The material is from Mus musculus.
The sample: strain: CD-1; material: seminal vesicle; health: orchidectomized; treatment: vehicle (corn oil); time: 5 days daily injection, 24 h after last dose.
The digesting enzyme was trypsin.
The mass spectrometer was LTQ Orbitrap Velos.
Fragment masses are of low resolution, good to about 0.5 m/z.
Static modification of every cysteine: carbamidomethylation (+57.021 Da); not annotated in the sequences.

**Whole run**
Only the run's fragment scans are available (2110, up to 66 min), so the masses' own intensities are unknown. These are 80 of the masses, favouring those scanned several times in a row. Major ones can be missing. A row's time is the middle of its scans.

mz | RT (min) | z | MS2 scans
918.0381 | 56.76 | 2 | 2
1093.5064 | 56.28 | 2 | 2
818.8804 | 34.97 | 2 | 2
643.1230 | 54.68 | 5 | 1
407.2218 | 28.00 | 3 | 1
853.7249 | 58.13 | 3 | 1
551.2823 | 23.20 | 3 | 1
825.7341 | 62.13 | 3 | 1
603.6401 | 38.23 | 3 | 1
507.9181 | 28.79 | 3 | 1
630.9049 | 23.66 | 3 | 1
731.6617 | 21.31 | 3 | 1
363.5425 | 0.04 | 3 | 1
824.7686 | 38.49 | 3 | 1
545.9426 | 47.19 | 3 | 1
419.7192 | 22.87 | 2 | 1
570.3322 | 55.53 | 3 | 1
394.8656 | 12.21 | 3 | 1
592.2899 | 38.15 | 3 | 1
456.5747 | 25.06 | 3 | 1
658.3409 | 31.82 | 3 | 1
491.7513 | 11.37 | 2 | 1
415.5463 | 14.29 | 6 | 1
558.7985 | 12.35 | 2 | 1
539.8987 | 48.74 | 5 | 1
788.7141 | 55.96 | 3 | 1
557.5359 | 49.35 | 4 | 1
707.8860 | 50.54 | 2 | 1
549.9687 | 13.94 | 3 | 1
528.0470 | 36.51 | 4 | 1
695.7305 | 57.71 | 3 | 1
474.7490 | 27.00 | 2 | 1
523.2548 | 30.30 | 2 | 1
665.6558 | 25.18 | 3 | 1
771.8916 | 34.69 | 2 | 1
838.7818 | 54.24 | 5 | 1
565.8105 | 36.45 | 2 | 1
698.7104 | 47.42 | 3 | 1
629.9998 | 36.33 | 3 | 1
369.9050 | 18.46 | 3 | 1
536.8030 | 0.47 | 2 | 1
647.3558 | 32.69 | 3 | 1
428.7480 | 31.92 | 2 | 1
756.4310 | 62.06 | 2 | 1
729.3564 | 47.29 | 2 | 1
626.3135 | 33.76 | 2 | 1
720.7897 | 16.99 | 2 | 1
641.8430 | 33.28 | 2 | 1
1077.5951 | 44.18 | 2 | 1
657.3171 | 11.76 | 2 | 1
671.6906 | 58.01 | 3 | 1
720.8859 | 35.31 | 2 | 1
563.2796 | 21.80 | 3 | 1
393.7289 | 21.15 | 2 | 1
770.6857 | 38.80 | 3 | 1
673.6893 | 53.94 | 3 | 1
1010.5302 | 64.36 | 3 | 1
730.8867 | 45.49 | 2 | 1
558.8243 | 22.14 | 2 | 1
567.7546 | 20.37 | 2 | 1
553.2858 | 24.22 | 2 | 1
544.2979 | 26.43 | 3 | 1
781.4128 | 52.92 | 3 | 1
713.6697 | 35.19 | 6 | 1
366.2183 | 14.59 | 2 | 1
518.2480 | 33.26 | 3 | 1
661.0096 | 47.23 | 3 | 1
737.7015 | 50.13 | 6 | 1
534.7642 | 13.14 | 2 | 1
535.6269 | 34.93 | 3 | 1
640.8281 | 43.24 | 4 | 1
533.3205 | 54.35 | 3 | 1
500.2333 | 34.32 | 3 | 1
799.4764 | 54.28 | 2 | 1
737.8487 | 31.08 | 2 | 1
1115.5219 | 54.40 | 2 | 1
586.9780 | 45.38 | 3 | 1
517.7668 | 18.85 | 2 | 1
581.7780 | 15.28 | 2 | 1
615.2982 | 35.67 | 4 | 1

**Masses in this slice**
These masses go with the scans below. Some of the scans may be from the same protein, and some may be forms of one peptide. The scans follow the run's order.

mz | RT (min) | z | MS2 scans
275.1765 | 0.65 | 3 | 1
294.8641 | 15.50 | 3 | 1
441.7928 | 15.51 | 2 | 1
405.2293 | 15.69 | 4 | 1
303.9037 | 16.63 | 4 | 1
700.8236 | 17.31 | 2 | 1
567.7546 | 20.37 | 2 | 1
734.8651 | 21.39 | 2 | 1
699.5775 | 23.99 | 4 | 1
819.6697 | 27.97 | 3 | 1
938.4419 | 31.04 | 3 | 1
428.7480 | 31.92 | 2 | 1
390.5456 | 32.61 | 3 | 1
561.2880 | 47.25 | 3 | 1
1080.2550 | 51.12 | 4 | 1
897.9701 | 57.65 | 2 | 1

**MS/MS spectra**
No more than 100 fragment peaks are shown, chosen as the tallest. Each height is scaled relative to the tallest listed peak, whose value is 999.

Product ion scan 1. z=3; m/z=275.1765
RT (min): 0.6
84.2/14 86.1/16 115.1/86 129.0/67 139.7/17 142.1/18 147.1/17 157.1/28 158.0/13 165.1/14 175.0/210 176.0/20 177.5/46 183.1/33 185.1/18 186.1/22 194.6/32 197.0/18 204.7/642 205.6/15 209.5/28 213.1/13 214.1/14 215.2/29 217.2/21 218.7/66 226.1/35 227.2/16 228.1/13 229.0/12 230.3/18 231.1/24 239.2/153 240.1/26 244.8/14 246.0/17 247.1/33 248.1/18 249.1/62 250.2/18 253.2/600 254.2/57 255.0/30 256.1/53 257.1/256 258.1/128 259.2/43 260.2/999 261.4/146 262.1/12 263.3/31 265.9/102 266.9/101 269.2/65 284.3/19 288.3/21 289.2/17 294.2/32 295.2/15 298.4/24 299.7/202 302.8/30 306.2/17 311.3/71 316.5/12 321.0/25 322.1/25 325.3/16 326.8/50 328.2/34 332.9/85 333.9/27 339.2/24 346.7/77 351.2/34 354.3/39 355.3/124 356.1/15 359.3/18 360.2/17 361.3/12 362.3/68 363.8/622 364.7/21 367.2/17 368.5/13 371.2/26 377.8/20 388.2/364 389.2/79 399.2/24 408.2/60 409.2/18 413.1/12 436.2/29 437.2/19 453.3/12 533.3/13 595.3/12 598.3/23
Top hit: PKPINVR
Assignment confidence: 80%
Source protein: Ezrin (Ezr, P26040) (or a close relative), if the peptide is right
Annotated peaks: 175.0 -> y1 | 226.1 -> b2 | 257.1 -> y2-NH3 | 299.7 -> y5++ | 363.8 -> y6++ | 388.2 -> y3 | 389.2 -> y3 iso1 | 436.2 -> b4 | 598.3 -> y5

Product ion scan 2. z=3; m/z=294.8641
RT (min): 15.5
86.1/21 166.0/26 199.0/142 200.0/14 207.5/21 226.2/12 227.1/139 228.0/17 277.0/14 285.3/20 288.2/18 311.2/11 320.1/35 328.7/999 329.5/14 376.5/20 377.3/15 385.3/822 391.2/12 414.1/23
Top hit: ILNKPGLK
Assignment confidence: 75%
Also possible: LLNKPGLK (prob. 15%)
Source protein: Aldo-keto reductase family 1 member B1 (Akr1b1, P45376) (or a close relative)
Annotated peaks (top candidate): 199.0 -> a2 or y4-NH3++ | 227.1 -> b2 | 328.7 -> y6++ | 385.3 -> y7++ | 414.1 -> y4

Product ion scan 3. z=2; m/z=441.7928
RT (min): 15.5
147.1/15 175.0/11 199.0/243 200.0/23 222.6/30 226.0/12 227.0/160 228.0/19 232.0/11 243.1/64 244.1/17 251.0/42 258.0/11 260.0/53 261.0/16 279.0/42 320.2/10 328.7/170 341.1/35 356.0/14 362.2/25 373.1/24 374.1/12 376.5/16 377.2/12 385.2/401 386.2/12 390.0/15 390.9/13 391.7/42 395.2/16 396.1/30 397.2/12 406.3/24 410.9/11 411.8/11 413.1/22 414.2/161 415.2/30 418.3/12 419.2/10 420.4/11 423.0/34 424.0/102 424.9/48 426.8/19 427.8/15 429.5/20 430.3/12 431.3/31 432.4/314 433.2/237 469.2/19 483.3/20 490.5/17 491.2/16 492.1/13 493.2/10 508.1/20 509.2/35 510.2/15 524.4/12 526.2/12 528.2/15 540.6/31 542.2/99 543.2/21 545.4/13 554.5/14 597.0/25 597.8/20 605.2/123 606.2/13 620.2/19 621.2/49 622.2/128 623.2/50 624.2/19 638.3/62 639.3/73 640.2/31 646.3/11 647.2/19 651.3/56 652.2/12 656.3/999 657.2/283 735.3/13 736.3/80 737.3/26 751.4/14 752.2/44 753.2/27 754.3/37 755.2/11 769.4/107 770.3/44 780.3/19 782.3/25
Top hit: ILNKPGLK
Assignment confidence: 80%
Also possible: LLNKPGLK (prob. 15%)
Source protein: Aldo-keto reductase family 1 member B1 (Akr1b1, P45376) (or a close relative)
Annotated peaks (top candidate): 199.0 -> a2 | 227.0 -> b2 | 243.1 -> y2-NH3 | 260.0 -> y2 | 328.7 -> y6++ | 341.1 -> b3 | 385.2 -> y7++ | 396.1 -> y4-H2O | 414.2 -> y4 | 415.2 -> y4 iso1 | 432.4 -> precursor-H2O++ | 542.2 -> y5 | 543.2 -> y5 iso1 | 605.2 -> b6-H2O | 606.2 -> b6-H2O iso1 | 638.3 -> y6-H2O | 639.3 -> y6-NH3 | 640.2 -> y6-NH3 iso1 | 656.3 -> y6 | 657.2 -> y6 iso1 | 736.3 -> b7 | 737.3 -> b7 iso1 | 769.4 -> y7 | 770.3 -> y7 iso1

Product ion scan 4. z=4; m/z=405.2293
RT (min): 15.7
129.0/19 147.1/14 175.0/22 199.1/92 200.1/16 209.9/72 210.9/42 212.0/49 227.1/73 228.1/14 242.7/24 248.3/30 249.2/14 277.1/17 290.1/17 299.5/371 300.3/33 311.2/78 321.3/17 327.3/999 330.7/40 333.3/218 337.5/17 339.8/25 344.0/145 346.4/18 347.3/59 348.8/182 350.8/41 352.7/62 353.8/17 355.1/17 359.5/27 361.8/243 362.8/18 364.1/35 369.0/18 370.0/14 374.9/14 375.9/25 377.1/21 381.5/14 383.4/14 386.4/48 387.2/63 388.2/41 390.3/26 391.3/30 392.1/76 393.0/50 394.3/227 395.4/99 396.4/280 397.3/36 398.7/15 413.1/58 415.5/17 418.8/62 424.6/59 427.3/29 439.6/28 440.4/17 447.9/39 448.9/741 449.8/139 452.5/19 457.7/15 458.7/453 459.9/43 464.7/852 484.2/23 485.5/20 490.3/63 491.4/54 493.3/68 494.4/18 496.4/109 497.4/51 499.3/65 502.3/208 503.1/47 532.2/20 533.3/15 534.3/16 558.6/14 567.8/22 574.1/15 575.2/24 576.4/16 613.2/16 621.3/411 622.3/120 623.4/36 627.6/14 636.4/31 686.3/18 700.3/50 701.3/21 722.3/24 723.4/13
Top hit: LLHEKTPVSEHVTK
Assignment confidence: 99%
Source protein: Albumin (Alb, P07724)
Annotated peaks: 199.1 -> a2 | 227.1 -> b2 | 299.5 -> y8+++ | 333.3 -> y9+++ | 347.3 -> y3 | 361.8 -> b6++ | 364.1 -> b3 | 448.9 -> y8++ | 464.7 -> y12+++ | 484.2 -> y4 | 493.3 -> b4 | 494.4 -> b4 iso1 | 496.4 -> y13-H2O+++ | 502.3 -> y13+++ | 621.3 -> b5 | 622.3 -> b5 iso1 | 700.3 -> y6 | 701.3 -> y6 iso1 | 722.3 -> b6 | 723.4 -> b6 iso1

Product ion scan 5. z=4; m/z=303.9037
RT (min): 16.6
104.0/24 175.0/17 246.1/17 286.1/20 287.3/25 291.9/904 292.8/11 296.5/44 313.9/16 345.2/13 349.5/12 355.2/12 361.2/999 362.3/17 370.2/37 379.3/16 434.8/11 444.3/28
Top hit: SGAQFFTLEGR
Assignment confidence: 55%
Source protein: 480-kDa ankyrinG (Ank3, W6PPR4), if the peptide is right
Annotated peaks: 361.2 -> y3 | 362.3 -> y3 iso1 | 370.2 -> b7++

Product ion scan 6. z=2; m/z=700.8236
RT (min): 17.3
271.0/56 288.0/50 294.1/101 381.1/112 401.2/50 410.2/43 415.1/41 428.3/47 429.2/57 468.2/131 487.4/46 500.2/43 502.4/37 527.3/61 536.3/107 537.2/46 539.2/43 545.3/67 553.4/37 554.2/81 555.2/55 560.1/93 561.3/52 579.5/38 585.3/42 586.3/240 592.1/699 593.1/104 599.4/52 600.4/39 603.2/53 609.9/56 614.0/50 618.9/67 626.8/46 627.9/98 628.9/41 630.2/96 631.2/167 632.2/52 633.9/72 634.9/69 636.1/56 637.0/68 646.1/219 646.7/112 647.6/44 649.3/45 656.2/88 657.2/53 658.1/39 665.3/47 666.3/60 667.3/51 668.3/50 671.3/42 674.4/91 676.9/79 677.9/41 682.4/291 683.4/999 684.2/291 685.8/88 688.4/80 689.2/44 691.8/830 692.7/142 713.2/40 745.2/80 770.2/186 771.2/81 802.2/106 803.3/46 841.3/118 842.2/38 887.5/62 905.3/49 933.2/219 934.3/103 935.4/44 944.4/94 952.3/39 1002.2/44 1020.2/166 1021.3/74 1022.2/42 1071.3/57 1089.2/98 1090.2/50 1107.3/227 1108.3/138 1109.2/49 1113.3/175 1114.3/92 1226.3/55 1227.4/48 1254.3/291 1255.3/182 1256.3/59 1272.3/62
Top hit: MRGSQAGGGMSSFK
Assignment confidence: 99%
Source protein: Seminal vesicle secretory protein 5 (Svs5, P30933)
Annotated peaks: 271.0 -> b2-NH3 | 288.0 -> b2 | 294.1 -> y2 | 381.1 -> y3 | 415.1 -> b4-NH3 | 468.2 -> y4 | 554.2 -> b12++ | 560.1 -> b5 | 603.2 -> a6 | 614.0 -> b6-NH3 | 631.2 -> b6 | 632.2 -> b6 iso1 | 656.2 -> y6 | 688.4 -> b7 | 689.2 -> b7 iso1 | 691.8 -> precursor-H2O++ | 713.2 -> y7 | 745.2 -> b8 | 770.2 -> y8 | 771.2 -> y8 iso1 | 802.2 -> b9 | 803.3 -> b9 iso1 | 841.3 -> y9 | 842.2 -> y9 iso1 | 933.2 -> b10 | 934.3 -> b10 iso1 | 952.3 -> y10-NH3 | 1020.2 -> b11 | 1021.3 -> b11 iso1 | 1089.2 -> b12-H2O | 1107.3 -> b12 | 1108.3 -> b12 iso1 | 1113.3 -> y12 | 1114.3 -> y12 iso1 | 1254.3 -> b13 | 1255.3 -> b13 iso1

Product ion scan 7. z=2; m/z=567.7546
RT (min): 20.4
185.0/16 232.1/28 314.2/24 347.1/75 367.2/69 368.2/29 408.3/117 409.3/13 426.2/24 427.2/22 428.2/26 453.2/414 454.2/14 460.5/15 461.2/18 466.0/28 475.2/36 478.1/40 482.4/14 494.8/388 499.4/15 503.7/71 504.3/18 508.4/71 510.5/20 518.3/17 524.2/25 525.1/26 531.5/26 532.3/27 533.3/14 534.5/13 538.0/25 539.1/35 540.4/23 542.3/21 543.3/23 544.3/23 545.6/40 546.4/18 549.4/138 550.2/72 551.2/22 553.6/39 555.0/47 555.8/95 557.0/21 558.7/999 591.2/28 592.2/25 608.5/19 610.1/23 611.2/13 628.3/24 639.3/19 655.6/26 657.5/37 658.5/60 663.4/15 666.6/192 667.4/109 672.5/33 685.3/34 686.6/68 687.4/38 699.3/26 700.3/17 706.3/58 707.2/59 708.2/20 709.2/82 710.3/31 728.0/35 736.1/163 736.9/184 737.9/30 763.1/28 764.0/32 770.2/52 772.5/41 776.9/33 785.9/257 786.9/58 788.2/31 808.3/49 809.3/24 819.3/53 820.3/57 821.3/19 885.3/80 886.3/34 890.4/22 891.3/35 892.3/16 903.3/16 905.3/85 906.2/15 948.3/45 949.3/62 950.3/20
Top hit: GQVYTCGHGR
Assignment confidence: 80%
Source protein: Inhibitor of Bruton tyrosine kinase (Ibtk, Q6ZPR6), if the peptide is right
Annotated peaks: 232.1 -> y2 | 408.3 -> y4-H2O | 409.3 -> y4-H2O iso1 | 426.2 -> y4 | 549.4 -> b5 | 558.7 -> precursor-H2O++ | 709.2 -> b6 | 710.3 -> b6 iso1 | 885.3 -> b8-H2O | 949.3 -> y8 | 950.3 -> y8 iso1

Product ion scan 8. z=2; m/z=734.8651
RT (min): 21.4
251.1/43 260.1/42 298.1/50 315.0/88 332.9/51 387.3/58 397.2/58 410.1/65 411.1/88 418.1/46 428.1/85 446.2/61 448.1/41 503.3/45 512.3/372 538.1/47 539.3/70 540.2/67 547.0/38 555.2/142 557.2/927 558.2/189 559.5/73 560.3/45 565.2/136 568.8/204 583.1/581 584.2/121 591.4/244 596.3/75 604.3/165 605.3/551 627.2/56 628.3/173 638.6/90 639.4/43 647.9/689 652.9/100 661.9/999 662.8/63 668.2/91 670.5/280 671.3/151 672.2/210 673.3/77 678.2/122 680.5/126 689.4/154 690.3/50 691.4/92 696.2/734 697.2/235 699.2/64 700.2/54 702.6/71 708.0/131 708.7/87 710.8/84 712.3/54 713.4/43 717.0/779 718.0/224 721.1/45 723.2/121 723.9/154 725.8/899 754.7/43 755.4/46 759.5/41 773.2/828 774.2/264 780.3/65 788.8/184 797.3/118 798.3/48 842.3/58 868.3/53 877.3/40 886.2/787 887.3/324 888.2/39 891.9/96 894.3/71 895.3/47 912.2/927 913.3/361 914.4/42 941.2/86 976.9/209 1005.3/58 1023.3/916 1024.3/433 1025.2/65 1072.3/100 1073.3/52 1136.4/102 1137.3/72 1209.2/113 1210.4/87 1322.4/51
Top hit: SSSALHITDCHLK
Assignment confidence: 99%
Source protein: Ribonuclease pancreatic (Rnase1, P00683)
Annotated peaks: 260.1 -> y2 | 315.0 -> b4-H2O | 332.9 -> b4 | 397.2 -> y3 | 418.1 -> a5 | 428.1 -> b5-H2O | 446.2 -> b5 | 512.3 -> y8++ | 555.2 -> a6 | 557.2 -> y4 | 558.2 -> y4 iso1 | 565.2 -> b6-H2O | 568.8 -> y9++ | 583.1 -> b6 | 584.2 -> b6 iso1 | 604.3 -> y10++ | 605.3 -> b11++ | 647.9 -> y11++ | 661.9 -> b12++ | 668.2 -> a7 | 672.2 -> y5 | 673.3 -> y5 iso1 | 678.2 -> b7-H2O | 691.4 -> y12++ | 696.2 -> b7 | 697.2 -> b7 iso1 | 725.8 -> precursor-H2O++ | 773.2 -> y6 | 774.2 -> y6 iso1 | 797.3 -> b8 | 798.3 -> b8 iso1 | 868.3 -> y7-H2O | 886.2 -> y7 | 887.3 -> y7 iso1 | 894.3 -> b9-H2O | 895.3 -> b9-H2O iso1 | 912.2 -> b9 | 913.3 -> b9 iso1 | 1005.3 -> y8-H2O | 1023.3 -> y8 | 1024.3 -> y8 iso1 | 1072.3 -> b10 | 1073.3 -> b10 iso1 | 1136.4 -> y9 | 1137.3 -> y9 iso1 | 1209.2 -> b11 | 1210.4 -> b11 iso1 | 1322.4 -> b12

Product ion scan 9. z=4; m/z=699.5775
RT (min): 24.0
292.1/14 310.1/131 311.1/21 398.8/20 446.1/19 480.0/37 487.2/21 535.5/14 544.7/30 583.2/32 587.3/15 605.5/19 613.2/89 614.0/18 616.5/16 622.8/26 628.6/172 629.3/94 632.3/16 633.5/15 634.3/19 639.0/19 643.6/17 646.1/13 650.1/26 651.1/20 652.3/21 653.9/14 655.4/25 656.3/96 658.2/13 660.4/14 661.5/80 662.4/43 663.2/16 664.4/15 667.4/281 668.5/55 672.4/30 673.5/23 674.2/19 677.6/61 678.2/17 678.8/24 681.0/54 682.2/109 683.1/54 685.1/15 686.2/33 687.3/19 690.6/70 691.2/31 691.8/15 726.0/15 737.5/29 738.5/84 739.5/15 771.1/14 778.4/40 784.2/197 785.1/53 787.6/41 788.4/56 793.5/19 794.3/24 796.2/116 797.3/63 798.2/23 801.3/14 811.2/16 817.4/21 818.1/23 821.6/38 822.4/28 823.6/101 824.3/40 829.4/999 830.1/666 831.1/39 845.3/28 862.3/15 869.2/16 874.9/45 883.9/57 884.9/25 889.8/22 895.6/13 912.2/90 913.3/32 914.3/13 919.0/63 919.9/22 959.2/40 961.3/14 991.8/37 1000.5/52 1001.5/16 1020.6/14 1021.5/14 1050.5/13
Top hit: SSSALHITDCHLKGNSKYPNCDYK
Assignment confidence: 99%
Source protein: Ribonuclease pancreatic (Rnase1, P00683)
Annotated peaks: 310.1 -> y2 | 583.2 -> b6 | 613.2 -> b17+++ | 628.6 -> y15+++ | 667.4 -> b18+++ | 682.2 -> y5-NH3 | 683.1 -> y5-NH3 iso1 | 738.5 -> y18+++ | 784.2 -> y19+++ | 796.2 -> y6 | 829.4 -> b22+++ | 912.2 -> b9 | 913.3 -> b9 iso1 | 919.0 -> b17++ | 959.2 -> y7

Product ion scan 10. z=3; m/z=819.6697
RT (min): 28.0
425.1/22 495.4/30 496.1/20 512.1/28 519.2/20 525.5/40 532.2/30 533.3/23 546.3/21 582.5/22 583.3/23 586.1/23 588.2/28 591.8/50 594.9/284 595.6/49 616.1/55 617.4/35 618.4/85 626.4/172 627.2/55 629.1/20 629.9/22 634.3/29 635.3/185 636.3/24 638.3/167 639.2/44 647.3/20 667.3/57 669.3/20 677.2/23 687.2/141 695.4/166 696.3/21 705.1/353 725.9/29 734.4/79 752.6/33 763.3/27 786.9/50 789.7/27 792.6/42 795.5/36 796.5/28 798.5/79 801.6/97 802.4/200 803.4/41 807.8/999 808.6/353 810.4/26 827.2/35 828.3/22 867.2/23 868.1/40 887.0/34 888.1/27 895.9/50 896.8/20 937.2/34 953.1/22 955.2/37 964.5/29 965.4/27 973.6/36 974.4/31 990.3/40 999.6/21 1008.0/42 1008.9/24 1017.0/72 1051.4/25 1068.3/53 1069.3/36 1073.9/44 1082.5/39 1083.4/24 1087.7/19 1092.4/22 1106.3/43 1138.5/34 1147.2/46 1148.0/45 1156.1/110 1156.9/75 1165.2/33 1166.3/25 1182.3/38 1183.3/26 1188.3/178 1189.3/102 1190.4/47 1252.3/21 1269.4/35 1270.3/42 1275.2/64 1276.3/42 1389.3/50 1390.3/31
Top hit: QHMDPDGSSINSPTYCNQMM[Oxidation]K
Assignment confidence: 75%
Also possible: QHMDPDGSSINSPTYCNQM[Oxidation]MK (prob. 20%)
Source protein: Ribonuclease pancreatic (Rnase1, P00683)
Annotated peaks (top candidate): 425.1 -> y3 | 512.1 -> b4 | 594.9 -> y9++ | 626.4 -> b12-H2O++ or b12-NH3++ | 635.3 -> b12++ | 638.3 -> y10++ | 667.3 -> y5 | 695.4 -> y11++ | 827.2 -> y6 | 828.3 -> y6 iso1 | 868.1 -> b8 | 955.2 -> b9 | 990.3 -> y7 | 1068.3 -> b10 | 1069.3 -> b10 iso1 | 1156.1 -> b20++ or y20-H2O++ | 1182.3 -> b11 | 1183.3 -> b11 iso1 | 1188.3 -> y9 | 1189.3 -> y9 iso1 | 1269.4 -> b12 | 1389.3 -> y11 | 1390.3 -> y11 iso1

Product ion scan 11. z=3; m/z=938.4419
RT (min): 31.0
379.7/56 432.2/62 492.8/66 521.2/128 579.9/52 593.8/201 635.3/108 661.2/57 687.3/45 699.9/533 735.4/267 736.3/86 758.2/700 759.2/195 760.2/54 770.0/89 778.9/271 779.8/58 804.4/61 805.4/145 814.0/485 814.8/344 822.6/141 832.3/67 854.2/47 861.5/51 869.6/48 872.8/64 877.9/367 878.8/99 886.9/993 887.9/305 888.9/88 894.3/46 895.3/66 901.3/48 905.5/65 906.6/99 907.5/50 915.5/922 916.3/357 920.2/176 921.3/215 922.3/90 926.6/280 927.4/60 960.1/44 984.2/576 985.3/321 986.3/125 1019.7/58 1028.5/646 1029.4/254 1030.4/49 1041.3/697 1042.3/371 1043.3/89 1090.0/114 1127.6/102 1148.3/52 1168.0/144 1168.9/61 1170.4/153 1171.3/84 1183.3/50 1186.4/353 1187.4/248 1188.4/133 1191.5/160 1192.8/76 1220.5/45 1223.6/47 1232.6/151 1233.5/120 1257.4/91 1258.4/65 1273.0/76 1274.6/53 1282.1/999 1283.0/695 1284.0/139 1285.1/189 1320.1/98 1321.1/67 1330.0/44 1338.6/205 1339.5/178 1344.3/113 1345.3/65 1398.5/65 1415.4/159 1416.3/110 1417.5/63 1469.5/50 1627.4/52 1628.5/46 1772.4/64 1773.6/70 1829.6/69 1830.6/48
Top hit: HIVERPYSGFPDASSEGPEPTQGEAR
Assignment confidence: 99%
Source protein: Caveolae-associated protein 1 (Cavin1, O54724)
Annotated peaks: 379.7 -> y7++ | 432.2 -> y4 | 492.8 -> y9++ | 521.2 -> y10++ | 593.8 -> b10++ | 635.3 -> b5 | 661.2 -> y6 | 699.9 -> b12++ | 735.4 -> b13++ | 758.2 -> y7 | 759.2 -> y7 iso1 | 770.0 -> b14-H2O++ or b14-NH3++ | 778.9 -> b14++ | 805.4 -> y16-H2O++ | 822.6 -> b15++ | 877.9 -> b16-H2O++ | 886.9 -> b16++ | 895.3 -> b7 | 915.5 -> b17++ | 984.2 -> y9 | 985.3 -> y9 iso1 | 1028.5 -> b19++ | 1041.3 -> y10 | 1042.3 -> y10 iso1 | 1090.0 -> y21++ | 1127.6 -> b21++ | 1168.0 -> y22++ | 1170.4 -> y11 | 1171.3 -> y11 iso1 | 1186.4 -> b10 | 1187.4 -> b10 iso1 | 1191.5 -> b22++ | 1232.6 -> y23++ | 1257.4 -> y12 | 1258.4 -> y12 iso1 | 1273.0 -> y24-H2O++ | 1282.1 -> y24++ | 1285.1 -> b24++ | 1320.1 -> b25++ | 1338.6 -> y25++ | 1344.3 -> y13 | 1345.3 -> y13 iso1 | 1398.5 -> b12 | 1415.4 -> y14 | 1416.3 -> y14 iso1 | 1469.5 -> b13 | 1627.4 -> y16 | 1628.5 -> y16 iso1 | 1829.6 -> b17 | 1830.6 -> b17 iso1

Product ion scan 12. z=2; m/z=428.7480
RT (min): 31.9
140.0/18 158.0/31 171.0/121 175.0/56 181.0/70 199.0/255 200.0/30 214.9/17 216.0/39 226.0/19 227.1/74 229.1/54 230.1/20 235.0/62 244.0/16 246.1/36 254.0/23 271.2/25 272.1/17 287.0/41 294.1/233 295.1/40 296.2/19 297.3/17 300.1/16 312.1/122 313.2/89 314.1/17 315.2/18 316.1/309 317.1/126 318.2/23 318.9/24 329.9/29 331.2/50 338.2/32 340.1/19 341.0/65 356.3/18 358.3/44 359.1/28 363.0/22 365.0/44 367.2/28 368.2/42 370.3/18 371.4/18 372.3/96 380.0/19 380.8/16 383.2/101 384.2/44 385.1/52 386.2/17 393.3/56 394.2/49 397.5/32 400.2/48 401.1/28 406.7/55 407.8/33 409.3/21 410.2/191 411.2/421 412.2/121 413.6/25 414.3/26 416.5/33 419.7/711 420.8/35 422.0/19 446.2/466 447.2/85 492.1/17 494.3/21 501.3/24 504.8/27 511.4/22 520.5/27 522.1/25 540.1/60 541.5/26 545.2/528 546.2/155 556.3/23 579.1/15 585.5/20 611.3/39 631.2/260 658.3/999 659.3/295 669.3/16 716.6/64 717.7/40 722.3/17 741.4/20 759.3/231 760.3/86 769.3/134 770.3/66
Top hit: PTLVEAAR
Assignment confidence: 99%
Source protein: Albumin (Alb, P07724)
Annotated peaks: 158.0 -> y1-NH3 | 171.0 -> a2 | 175.0 -> y1 | 181.0 -> b2-H2O | 199.0 -> b2 | 229.1 -> y2-NH3 | 246.1 -> y2 | 294.1 -> b3-H2O | 312.1 -> b3 | 317.1 -> y3 | 383.2 -> a4 | 411.2 -> b4 | 412.2 -> b4 iso1 | 419.7 -> precursor-H2O++ | 446.2 -> y4 | 447.2 -> y4 iso1 | 540.1 -> b5 | 545.2 -> y5 | 546.2 -> y5 iso1 | 611.3 -> b6 | 658.3 -> y6 | 659.3 -> y6 iso1 | 759.3 -> y7 | 760.3 -> y7 iso1

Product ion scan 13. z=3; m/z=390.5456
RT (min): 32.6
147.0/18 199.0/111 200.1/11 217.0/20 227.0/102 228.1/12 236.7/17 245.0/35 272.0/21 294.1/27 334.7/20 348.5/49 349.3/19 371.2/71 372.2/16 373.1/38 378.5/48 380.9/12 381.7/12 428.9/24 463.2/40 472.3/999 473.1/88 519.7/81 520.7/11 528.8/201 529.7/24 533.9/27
Top hit: EERGLLAEPR
Assignment confidence: 70%
Source protein: Microtubule-associated protein 1A (Map1a, Q9QYR6), if the peptide is right
Annotated peaks: 378.5 -> y7++ | 472.3 -> y4 or b4

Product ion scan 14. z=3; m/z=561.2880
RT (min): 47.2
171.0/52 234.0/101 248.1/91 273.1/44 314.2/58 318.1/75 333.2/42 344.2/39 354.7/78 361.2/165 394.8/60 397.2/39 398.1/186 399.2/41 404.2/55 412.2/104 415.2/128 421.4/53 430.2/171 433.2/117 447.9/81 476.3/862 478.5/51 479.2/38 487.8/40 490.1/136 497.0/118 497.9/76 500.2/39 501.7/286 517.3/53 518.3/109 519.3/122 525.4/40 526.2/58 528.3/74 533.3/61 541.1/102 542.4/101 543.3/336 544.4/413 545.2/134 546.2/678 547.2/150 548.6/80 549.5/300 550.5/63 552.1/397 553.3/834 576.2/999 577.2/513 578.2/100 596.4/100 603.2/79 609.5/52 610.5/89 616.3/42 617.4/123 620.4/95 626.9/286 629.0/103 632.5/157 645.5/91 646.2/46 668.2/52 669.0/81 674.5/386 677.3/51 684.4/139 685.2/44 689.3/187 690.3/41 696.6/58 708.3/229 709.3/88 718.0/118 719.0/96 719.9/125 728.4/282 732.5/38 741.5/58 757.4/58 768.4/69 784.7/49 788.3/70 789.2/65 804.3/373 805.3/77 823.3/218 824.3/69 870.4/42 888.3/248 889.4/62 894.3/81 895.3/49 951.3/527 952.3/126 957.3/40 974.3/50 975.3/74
Top hit: LSQTFPNADFAEITK
Assignment confidence: 99%
Source protein: Albumin (Alb, P07724)
Annotated peaks: 248.1 -> y2 | 344.2 -> y3-NH3 | 361.2 -> y3 | 412.2 -> y7++ or b4-H2O | 430.2 -> b4 | 447.9 -> y8++ | 490.1 -> y4 | 543.3 -> y5-H2O | 553.3 -> y10++ | 626.9 -> y11++ | 677.3 -> y12++ | 708.3 -> y6 | 709.3 -> y6 iso1 | 718.0 -> b13++ | 741.5 -> y13++ | 768.4 -> b14++ | 788.3 -> b7 | 823.3 -> y7 | 824.3 -> y7 iso1 | 894.3 -> y8 | 895.3 -> y8 iso1 | 974.3 -> b9

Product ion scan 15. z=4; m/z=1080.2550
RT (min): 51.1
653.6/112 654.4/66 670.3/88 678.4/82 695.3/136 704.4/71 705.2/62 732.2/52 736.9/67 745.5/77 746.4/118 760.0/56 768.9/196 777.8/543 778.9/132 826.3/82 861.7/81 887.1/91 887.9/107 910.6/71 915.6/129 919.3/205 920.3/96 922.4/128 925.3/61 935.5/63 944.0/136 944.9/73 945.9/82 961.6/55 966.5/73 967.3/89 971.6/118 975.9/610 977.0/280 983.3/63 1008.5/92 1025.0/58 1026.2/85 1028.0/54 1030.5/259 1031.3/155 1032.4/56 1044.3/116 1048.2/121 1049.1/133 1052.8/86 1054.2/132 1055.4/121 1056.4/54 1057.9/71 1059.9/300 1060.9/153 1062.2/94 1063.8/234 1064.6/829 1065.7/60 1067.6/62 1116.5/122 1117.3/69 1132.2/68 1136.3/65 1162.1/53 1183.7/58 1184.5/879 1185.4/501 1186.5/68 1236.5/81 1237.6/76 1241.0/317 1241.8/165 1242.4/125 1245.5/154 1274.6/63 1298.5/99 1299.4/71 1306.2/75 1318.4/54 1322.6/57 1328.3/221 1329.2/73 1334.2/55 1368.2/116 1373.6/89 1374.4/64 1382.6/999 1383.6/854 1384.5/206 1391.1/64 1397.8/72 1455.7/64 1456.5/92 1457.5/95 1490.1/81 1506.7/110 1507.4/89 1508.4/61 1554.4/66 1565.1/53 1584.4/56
Top hit: KAHCLSEVEHDTM[Oxidation]PADLPAIAADFVEDQEVCKNYAEAK
Assignment confidence: 90%
Source protein: Albumin (Alb, P07724)
Annotated peaks: 670.3 -> y11++ | 695.3 -> y6 | 777.8 -> b13++ | 826.3 -> b7 or b14++ | 915.6 -> y15++ | 919.3 -> b16++ | 922.4 -> y25+++ | 975.9 -> b17++ | 1008.5 -> y17++ | 1059.9 -> b19++ | 1116.5 -> b20++ | 1136.3 -> y20++ | 1184.5 -> y21++ | 1241.0 -> y22++ | 1245.5 -> b23++ | 1298.5 -> y23++ | 1334.2 -> y24++ | 1368.2 -> b25++ | 1382.6 -> y25++ | 1456.5 -> y26++ | 1490.1 -> b27++ | 1506.7 -> y27++

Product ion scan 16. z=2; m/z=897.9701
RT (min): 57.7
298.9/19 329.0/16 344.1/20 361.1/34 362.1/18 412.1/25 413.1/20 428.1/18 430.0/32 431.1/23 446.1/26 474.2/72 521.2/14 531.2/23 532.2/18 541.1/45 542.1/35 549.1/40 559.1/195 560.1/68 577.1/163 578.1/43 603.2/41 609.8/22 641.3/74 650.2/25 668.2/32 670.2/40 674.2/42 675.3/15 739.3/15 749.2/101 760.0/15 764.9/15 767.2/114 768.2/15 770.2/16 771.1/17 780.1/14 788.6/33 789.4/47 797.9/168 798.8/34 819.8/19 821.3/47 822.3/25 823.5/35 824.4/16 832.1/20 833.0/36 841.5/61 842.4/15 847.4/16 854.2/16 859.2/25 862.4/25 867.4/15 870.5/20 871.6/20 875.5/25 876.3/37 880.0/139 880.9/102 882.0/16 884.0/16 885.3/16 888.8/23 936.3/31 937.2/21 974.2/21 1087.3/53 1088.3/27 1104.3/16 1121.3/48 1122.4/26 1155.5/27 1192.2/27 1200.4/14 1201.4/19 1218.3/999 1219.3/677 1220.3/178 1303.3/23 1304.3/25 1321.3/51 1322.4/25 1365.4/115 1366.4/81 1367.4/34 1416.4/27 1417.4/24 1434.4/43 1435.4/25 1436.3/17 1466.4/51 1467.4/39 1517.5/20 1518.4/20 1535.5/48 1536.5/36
Against scan 14, the neutral mass is about 113.08 Da heavier. The peaks in common include that scan's b4 and b9. Shifted by that mass: scan 14's y2 to 361.1 (y3 here), y3 to 474.2 (y4 here), y4 to 603.2 (y5 here), y6 to 821.3 (y7 here), y7 to 936.3 (y8 here).
Top hit: LSQTFPNADFAEITKL
Assignment confidence: 99%
Source protein: Albumin (Alb, P07724)
Annotated peaks: 361.1 -> y3 | 430.0 -> b4 | 474.2 -> y4 | 549.1 -> a5 | 559.1 -> b5-H2O | 577.1 -> b5 | 578.1 -> b5 iso1 | 603.2 -> y5 | 797.9 -> y14++ | 821.3 -> y7 | 822.3 -> y7 iso1 | 859.2 -> b8 | 888.8 -> precursor-H2O++ | 936.3 -> y8 | 937.2 -> y8 iso1 | 974.2 -> b9 | 1192.2 -> b11 | 1218.3 -> y11 | 1219.3 -> y11 iso1 | 1303.3 -> b12-H2O | 1304.3 -> b12-NH3 | 1321.3 -> b12 | 1322.4 -> b12 iso1 | 1365.4 -> y12 | 1366.4 -> y12 iso1 | 1416.4 -> b13-H2O | 1434.4 -> b13 | 1435.4 -> b13 iso1 | 1466.4 -> y13 | 1467.4 -> y13 iso1 | 1535.5 -> b14 | 1536.5 -> b14 iso1

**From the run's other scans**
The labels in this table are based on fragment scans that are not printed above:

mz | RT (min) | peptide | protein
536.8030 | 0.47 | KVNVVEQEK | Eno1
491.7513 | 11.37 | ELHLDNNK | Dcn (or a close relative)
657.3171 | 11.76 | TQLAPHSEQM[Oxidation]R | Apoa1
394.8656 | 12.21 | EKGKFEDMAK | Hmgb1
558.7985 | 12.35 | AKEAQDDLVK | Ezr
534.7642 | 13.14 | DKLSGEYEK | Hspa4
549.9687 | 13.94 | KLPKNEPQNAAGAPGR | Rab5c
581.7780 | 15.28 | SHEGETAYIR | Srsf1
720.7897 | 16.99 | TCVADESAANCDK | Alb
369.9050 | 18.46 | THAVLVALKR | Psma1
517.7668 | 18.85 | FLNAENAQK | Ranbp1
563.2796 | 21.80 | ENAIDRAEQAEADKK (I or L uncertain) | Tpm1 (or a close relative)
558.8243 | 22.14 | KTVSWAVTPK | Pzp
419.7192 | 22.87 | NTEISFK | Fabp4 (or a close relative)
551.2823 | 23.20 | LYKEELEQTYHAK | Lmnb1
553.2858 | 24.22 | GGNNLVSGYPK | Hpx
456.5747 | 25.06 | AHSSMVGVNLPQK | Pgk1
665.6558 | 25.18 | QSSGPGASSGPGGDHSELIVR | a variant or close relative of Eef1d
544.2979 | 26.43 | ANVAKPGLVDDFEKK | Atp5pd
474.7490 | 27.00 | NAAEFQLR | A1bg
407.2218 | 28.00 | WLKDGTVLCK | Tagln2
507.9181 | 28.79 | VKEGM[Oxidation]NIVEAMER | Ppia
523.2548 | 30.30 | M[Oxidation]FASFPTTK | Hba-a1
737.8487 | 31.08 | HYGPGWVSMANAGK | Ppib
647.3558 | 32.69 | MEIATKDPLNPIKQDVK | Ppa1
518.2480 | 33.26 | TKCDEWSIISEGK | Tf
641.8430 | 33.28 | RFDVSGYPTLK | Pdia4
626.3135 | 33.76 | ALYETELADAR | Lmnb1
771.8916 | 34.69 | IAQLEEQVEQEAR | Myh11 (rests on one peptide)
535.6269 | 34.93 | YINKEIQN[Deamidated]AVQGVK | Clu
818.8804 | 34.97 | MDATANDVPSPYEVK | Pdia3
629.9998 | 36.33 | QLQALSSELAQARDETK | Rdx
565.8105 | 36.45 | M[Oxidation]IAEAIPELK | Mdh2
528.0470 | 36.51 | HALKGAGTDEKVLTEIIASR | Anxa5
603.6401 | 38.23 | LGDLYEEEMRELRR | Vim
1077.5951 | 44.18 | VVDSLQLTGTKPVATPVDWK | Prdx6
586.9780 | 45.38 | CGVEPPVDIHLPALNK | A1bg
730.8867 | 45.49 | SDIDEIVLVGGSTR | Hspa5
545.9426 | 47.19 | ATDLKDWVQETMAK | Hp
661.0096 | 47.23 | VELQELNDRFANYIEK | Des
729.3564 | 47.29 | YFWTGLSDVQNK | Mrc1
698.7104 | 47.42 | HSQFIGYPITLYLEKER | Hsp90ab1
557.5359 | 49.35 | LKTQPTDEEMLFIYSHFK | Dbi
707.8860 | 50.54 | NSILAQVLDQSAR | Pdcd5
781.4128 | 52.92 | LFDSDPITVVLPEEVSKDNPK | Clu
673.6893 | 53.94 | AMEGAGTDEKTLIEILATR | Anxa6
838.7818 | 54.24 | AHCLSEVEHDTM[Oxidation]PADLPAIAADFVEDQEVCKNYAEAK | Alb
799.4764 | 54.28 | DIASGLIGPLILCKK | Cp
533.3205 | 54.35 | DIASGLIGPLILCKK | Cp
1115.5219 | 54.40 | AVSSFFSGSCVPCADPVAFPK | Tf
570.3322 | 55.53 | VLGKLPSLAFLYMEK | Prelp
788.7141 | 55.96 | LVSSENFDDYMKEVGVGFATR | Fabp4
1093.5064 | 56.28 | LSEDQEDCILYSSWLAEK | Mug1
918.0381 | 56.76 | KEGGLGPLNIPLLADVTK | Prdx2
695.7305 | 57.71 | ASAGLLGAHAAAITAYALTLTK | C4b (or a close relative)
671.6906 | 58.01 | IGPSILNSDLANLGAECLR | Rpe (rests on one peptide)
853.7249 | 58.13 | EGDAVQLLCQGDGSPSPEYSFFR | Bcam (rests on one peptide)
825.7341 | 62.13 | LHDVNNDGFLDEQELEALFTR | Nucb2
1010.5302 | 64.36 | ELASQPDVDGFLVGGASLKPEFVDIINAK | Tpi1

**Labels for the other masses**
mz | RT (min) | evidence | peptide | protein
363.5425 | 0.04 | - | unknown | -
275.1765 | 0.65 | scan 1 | PKPINVR (uncertain) | Ezr (or a close relative), if the peptide is right
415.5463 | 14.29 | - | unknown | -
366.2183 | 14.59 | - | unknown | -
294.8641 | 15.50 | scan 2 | ILNKPGLK (I or L uncertain) | Akr1b1 (or a close relative)
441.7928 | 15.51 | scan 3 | ILNKPGLK (I or L uncertain) | Akr1b1 (or a close relative)
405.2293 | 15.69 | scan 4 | LLHEKTPVSEHVTK | Alb
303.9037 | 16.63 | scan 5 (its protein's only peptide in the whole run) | SGAQFFTLEGR (uncertain) | Ank3, if the peptide is right (rests on one peptide)
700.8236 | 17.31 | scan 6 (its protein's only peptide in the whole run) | MRGSQAGGGMSSFK | Svs5 (rests on one peptide)
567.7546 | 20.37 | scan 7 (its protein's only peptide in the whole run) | GQVYTCGHGR (uncertain) | Ibtk, if the peptide is right (rests on one peptide)
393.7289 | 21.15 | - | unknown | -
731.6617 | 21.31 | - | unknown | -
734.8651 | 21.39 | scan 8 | SSSALHITDCHLK | Rnase1
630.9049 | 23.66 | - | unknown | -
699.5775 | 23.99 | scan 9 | SSSALHITDCHLKGNSKYPNCDYK | Rnase1
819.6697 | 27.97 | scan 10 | QHMDPDGSSINSPTYCNQMM[Oxidation]K (site uncertain) | Rnase1
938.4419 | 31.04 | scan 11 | HIVERPYSGFPDASSEGPEPTQGEAR | Cavin1
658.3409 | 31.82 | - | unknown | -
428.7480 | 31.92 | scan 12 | PTLVEAAR | Alb
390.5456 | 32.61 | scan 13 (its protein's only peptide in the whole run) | EERGLLAEPR (uncertain) | Map1a, if the peptide is right (rests on one peptide)
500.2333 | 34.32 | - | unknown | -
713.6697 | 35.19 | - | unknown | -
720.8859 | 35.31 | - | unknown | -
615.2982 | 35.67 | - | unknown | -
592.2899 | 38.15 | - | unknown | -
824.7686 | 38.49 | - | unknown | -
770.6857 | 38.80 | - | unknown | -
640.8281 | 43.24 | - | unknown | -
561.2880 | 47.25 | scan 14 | LSQTFPNADFAEITK | Alb
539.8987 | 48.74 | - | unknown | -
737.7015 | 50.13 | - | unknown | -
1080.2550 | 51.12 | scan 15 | KAHCLSEVEHDTM[Oxidation]PADLPAIAADFVEDQEVCKNYAEAK | Alb
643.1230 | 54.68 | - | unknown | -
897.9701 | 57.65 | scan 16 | LSQTFPNADFAEITKL | Alb
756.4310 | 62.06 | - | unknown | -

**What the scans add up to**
- Scans 4, 12, 14, 15 and 16: 5 peptides of Albumin (Alb, P07724). These scans cover residues 243-258, 310-347, 445-452 and 486-499 of its 608 residues.
- Scans 8, 9 and 10: 3 peptides of Ribonuclease pancreatic (Rnase1, P00683). These scans cover residues 36-56 and 100-123 of its 149 residues.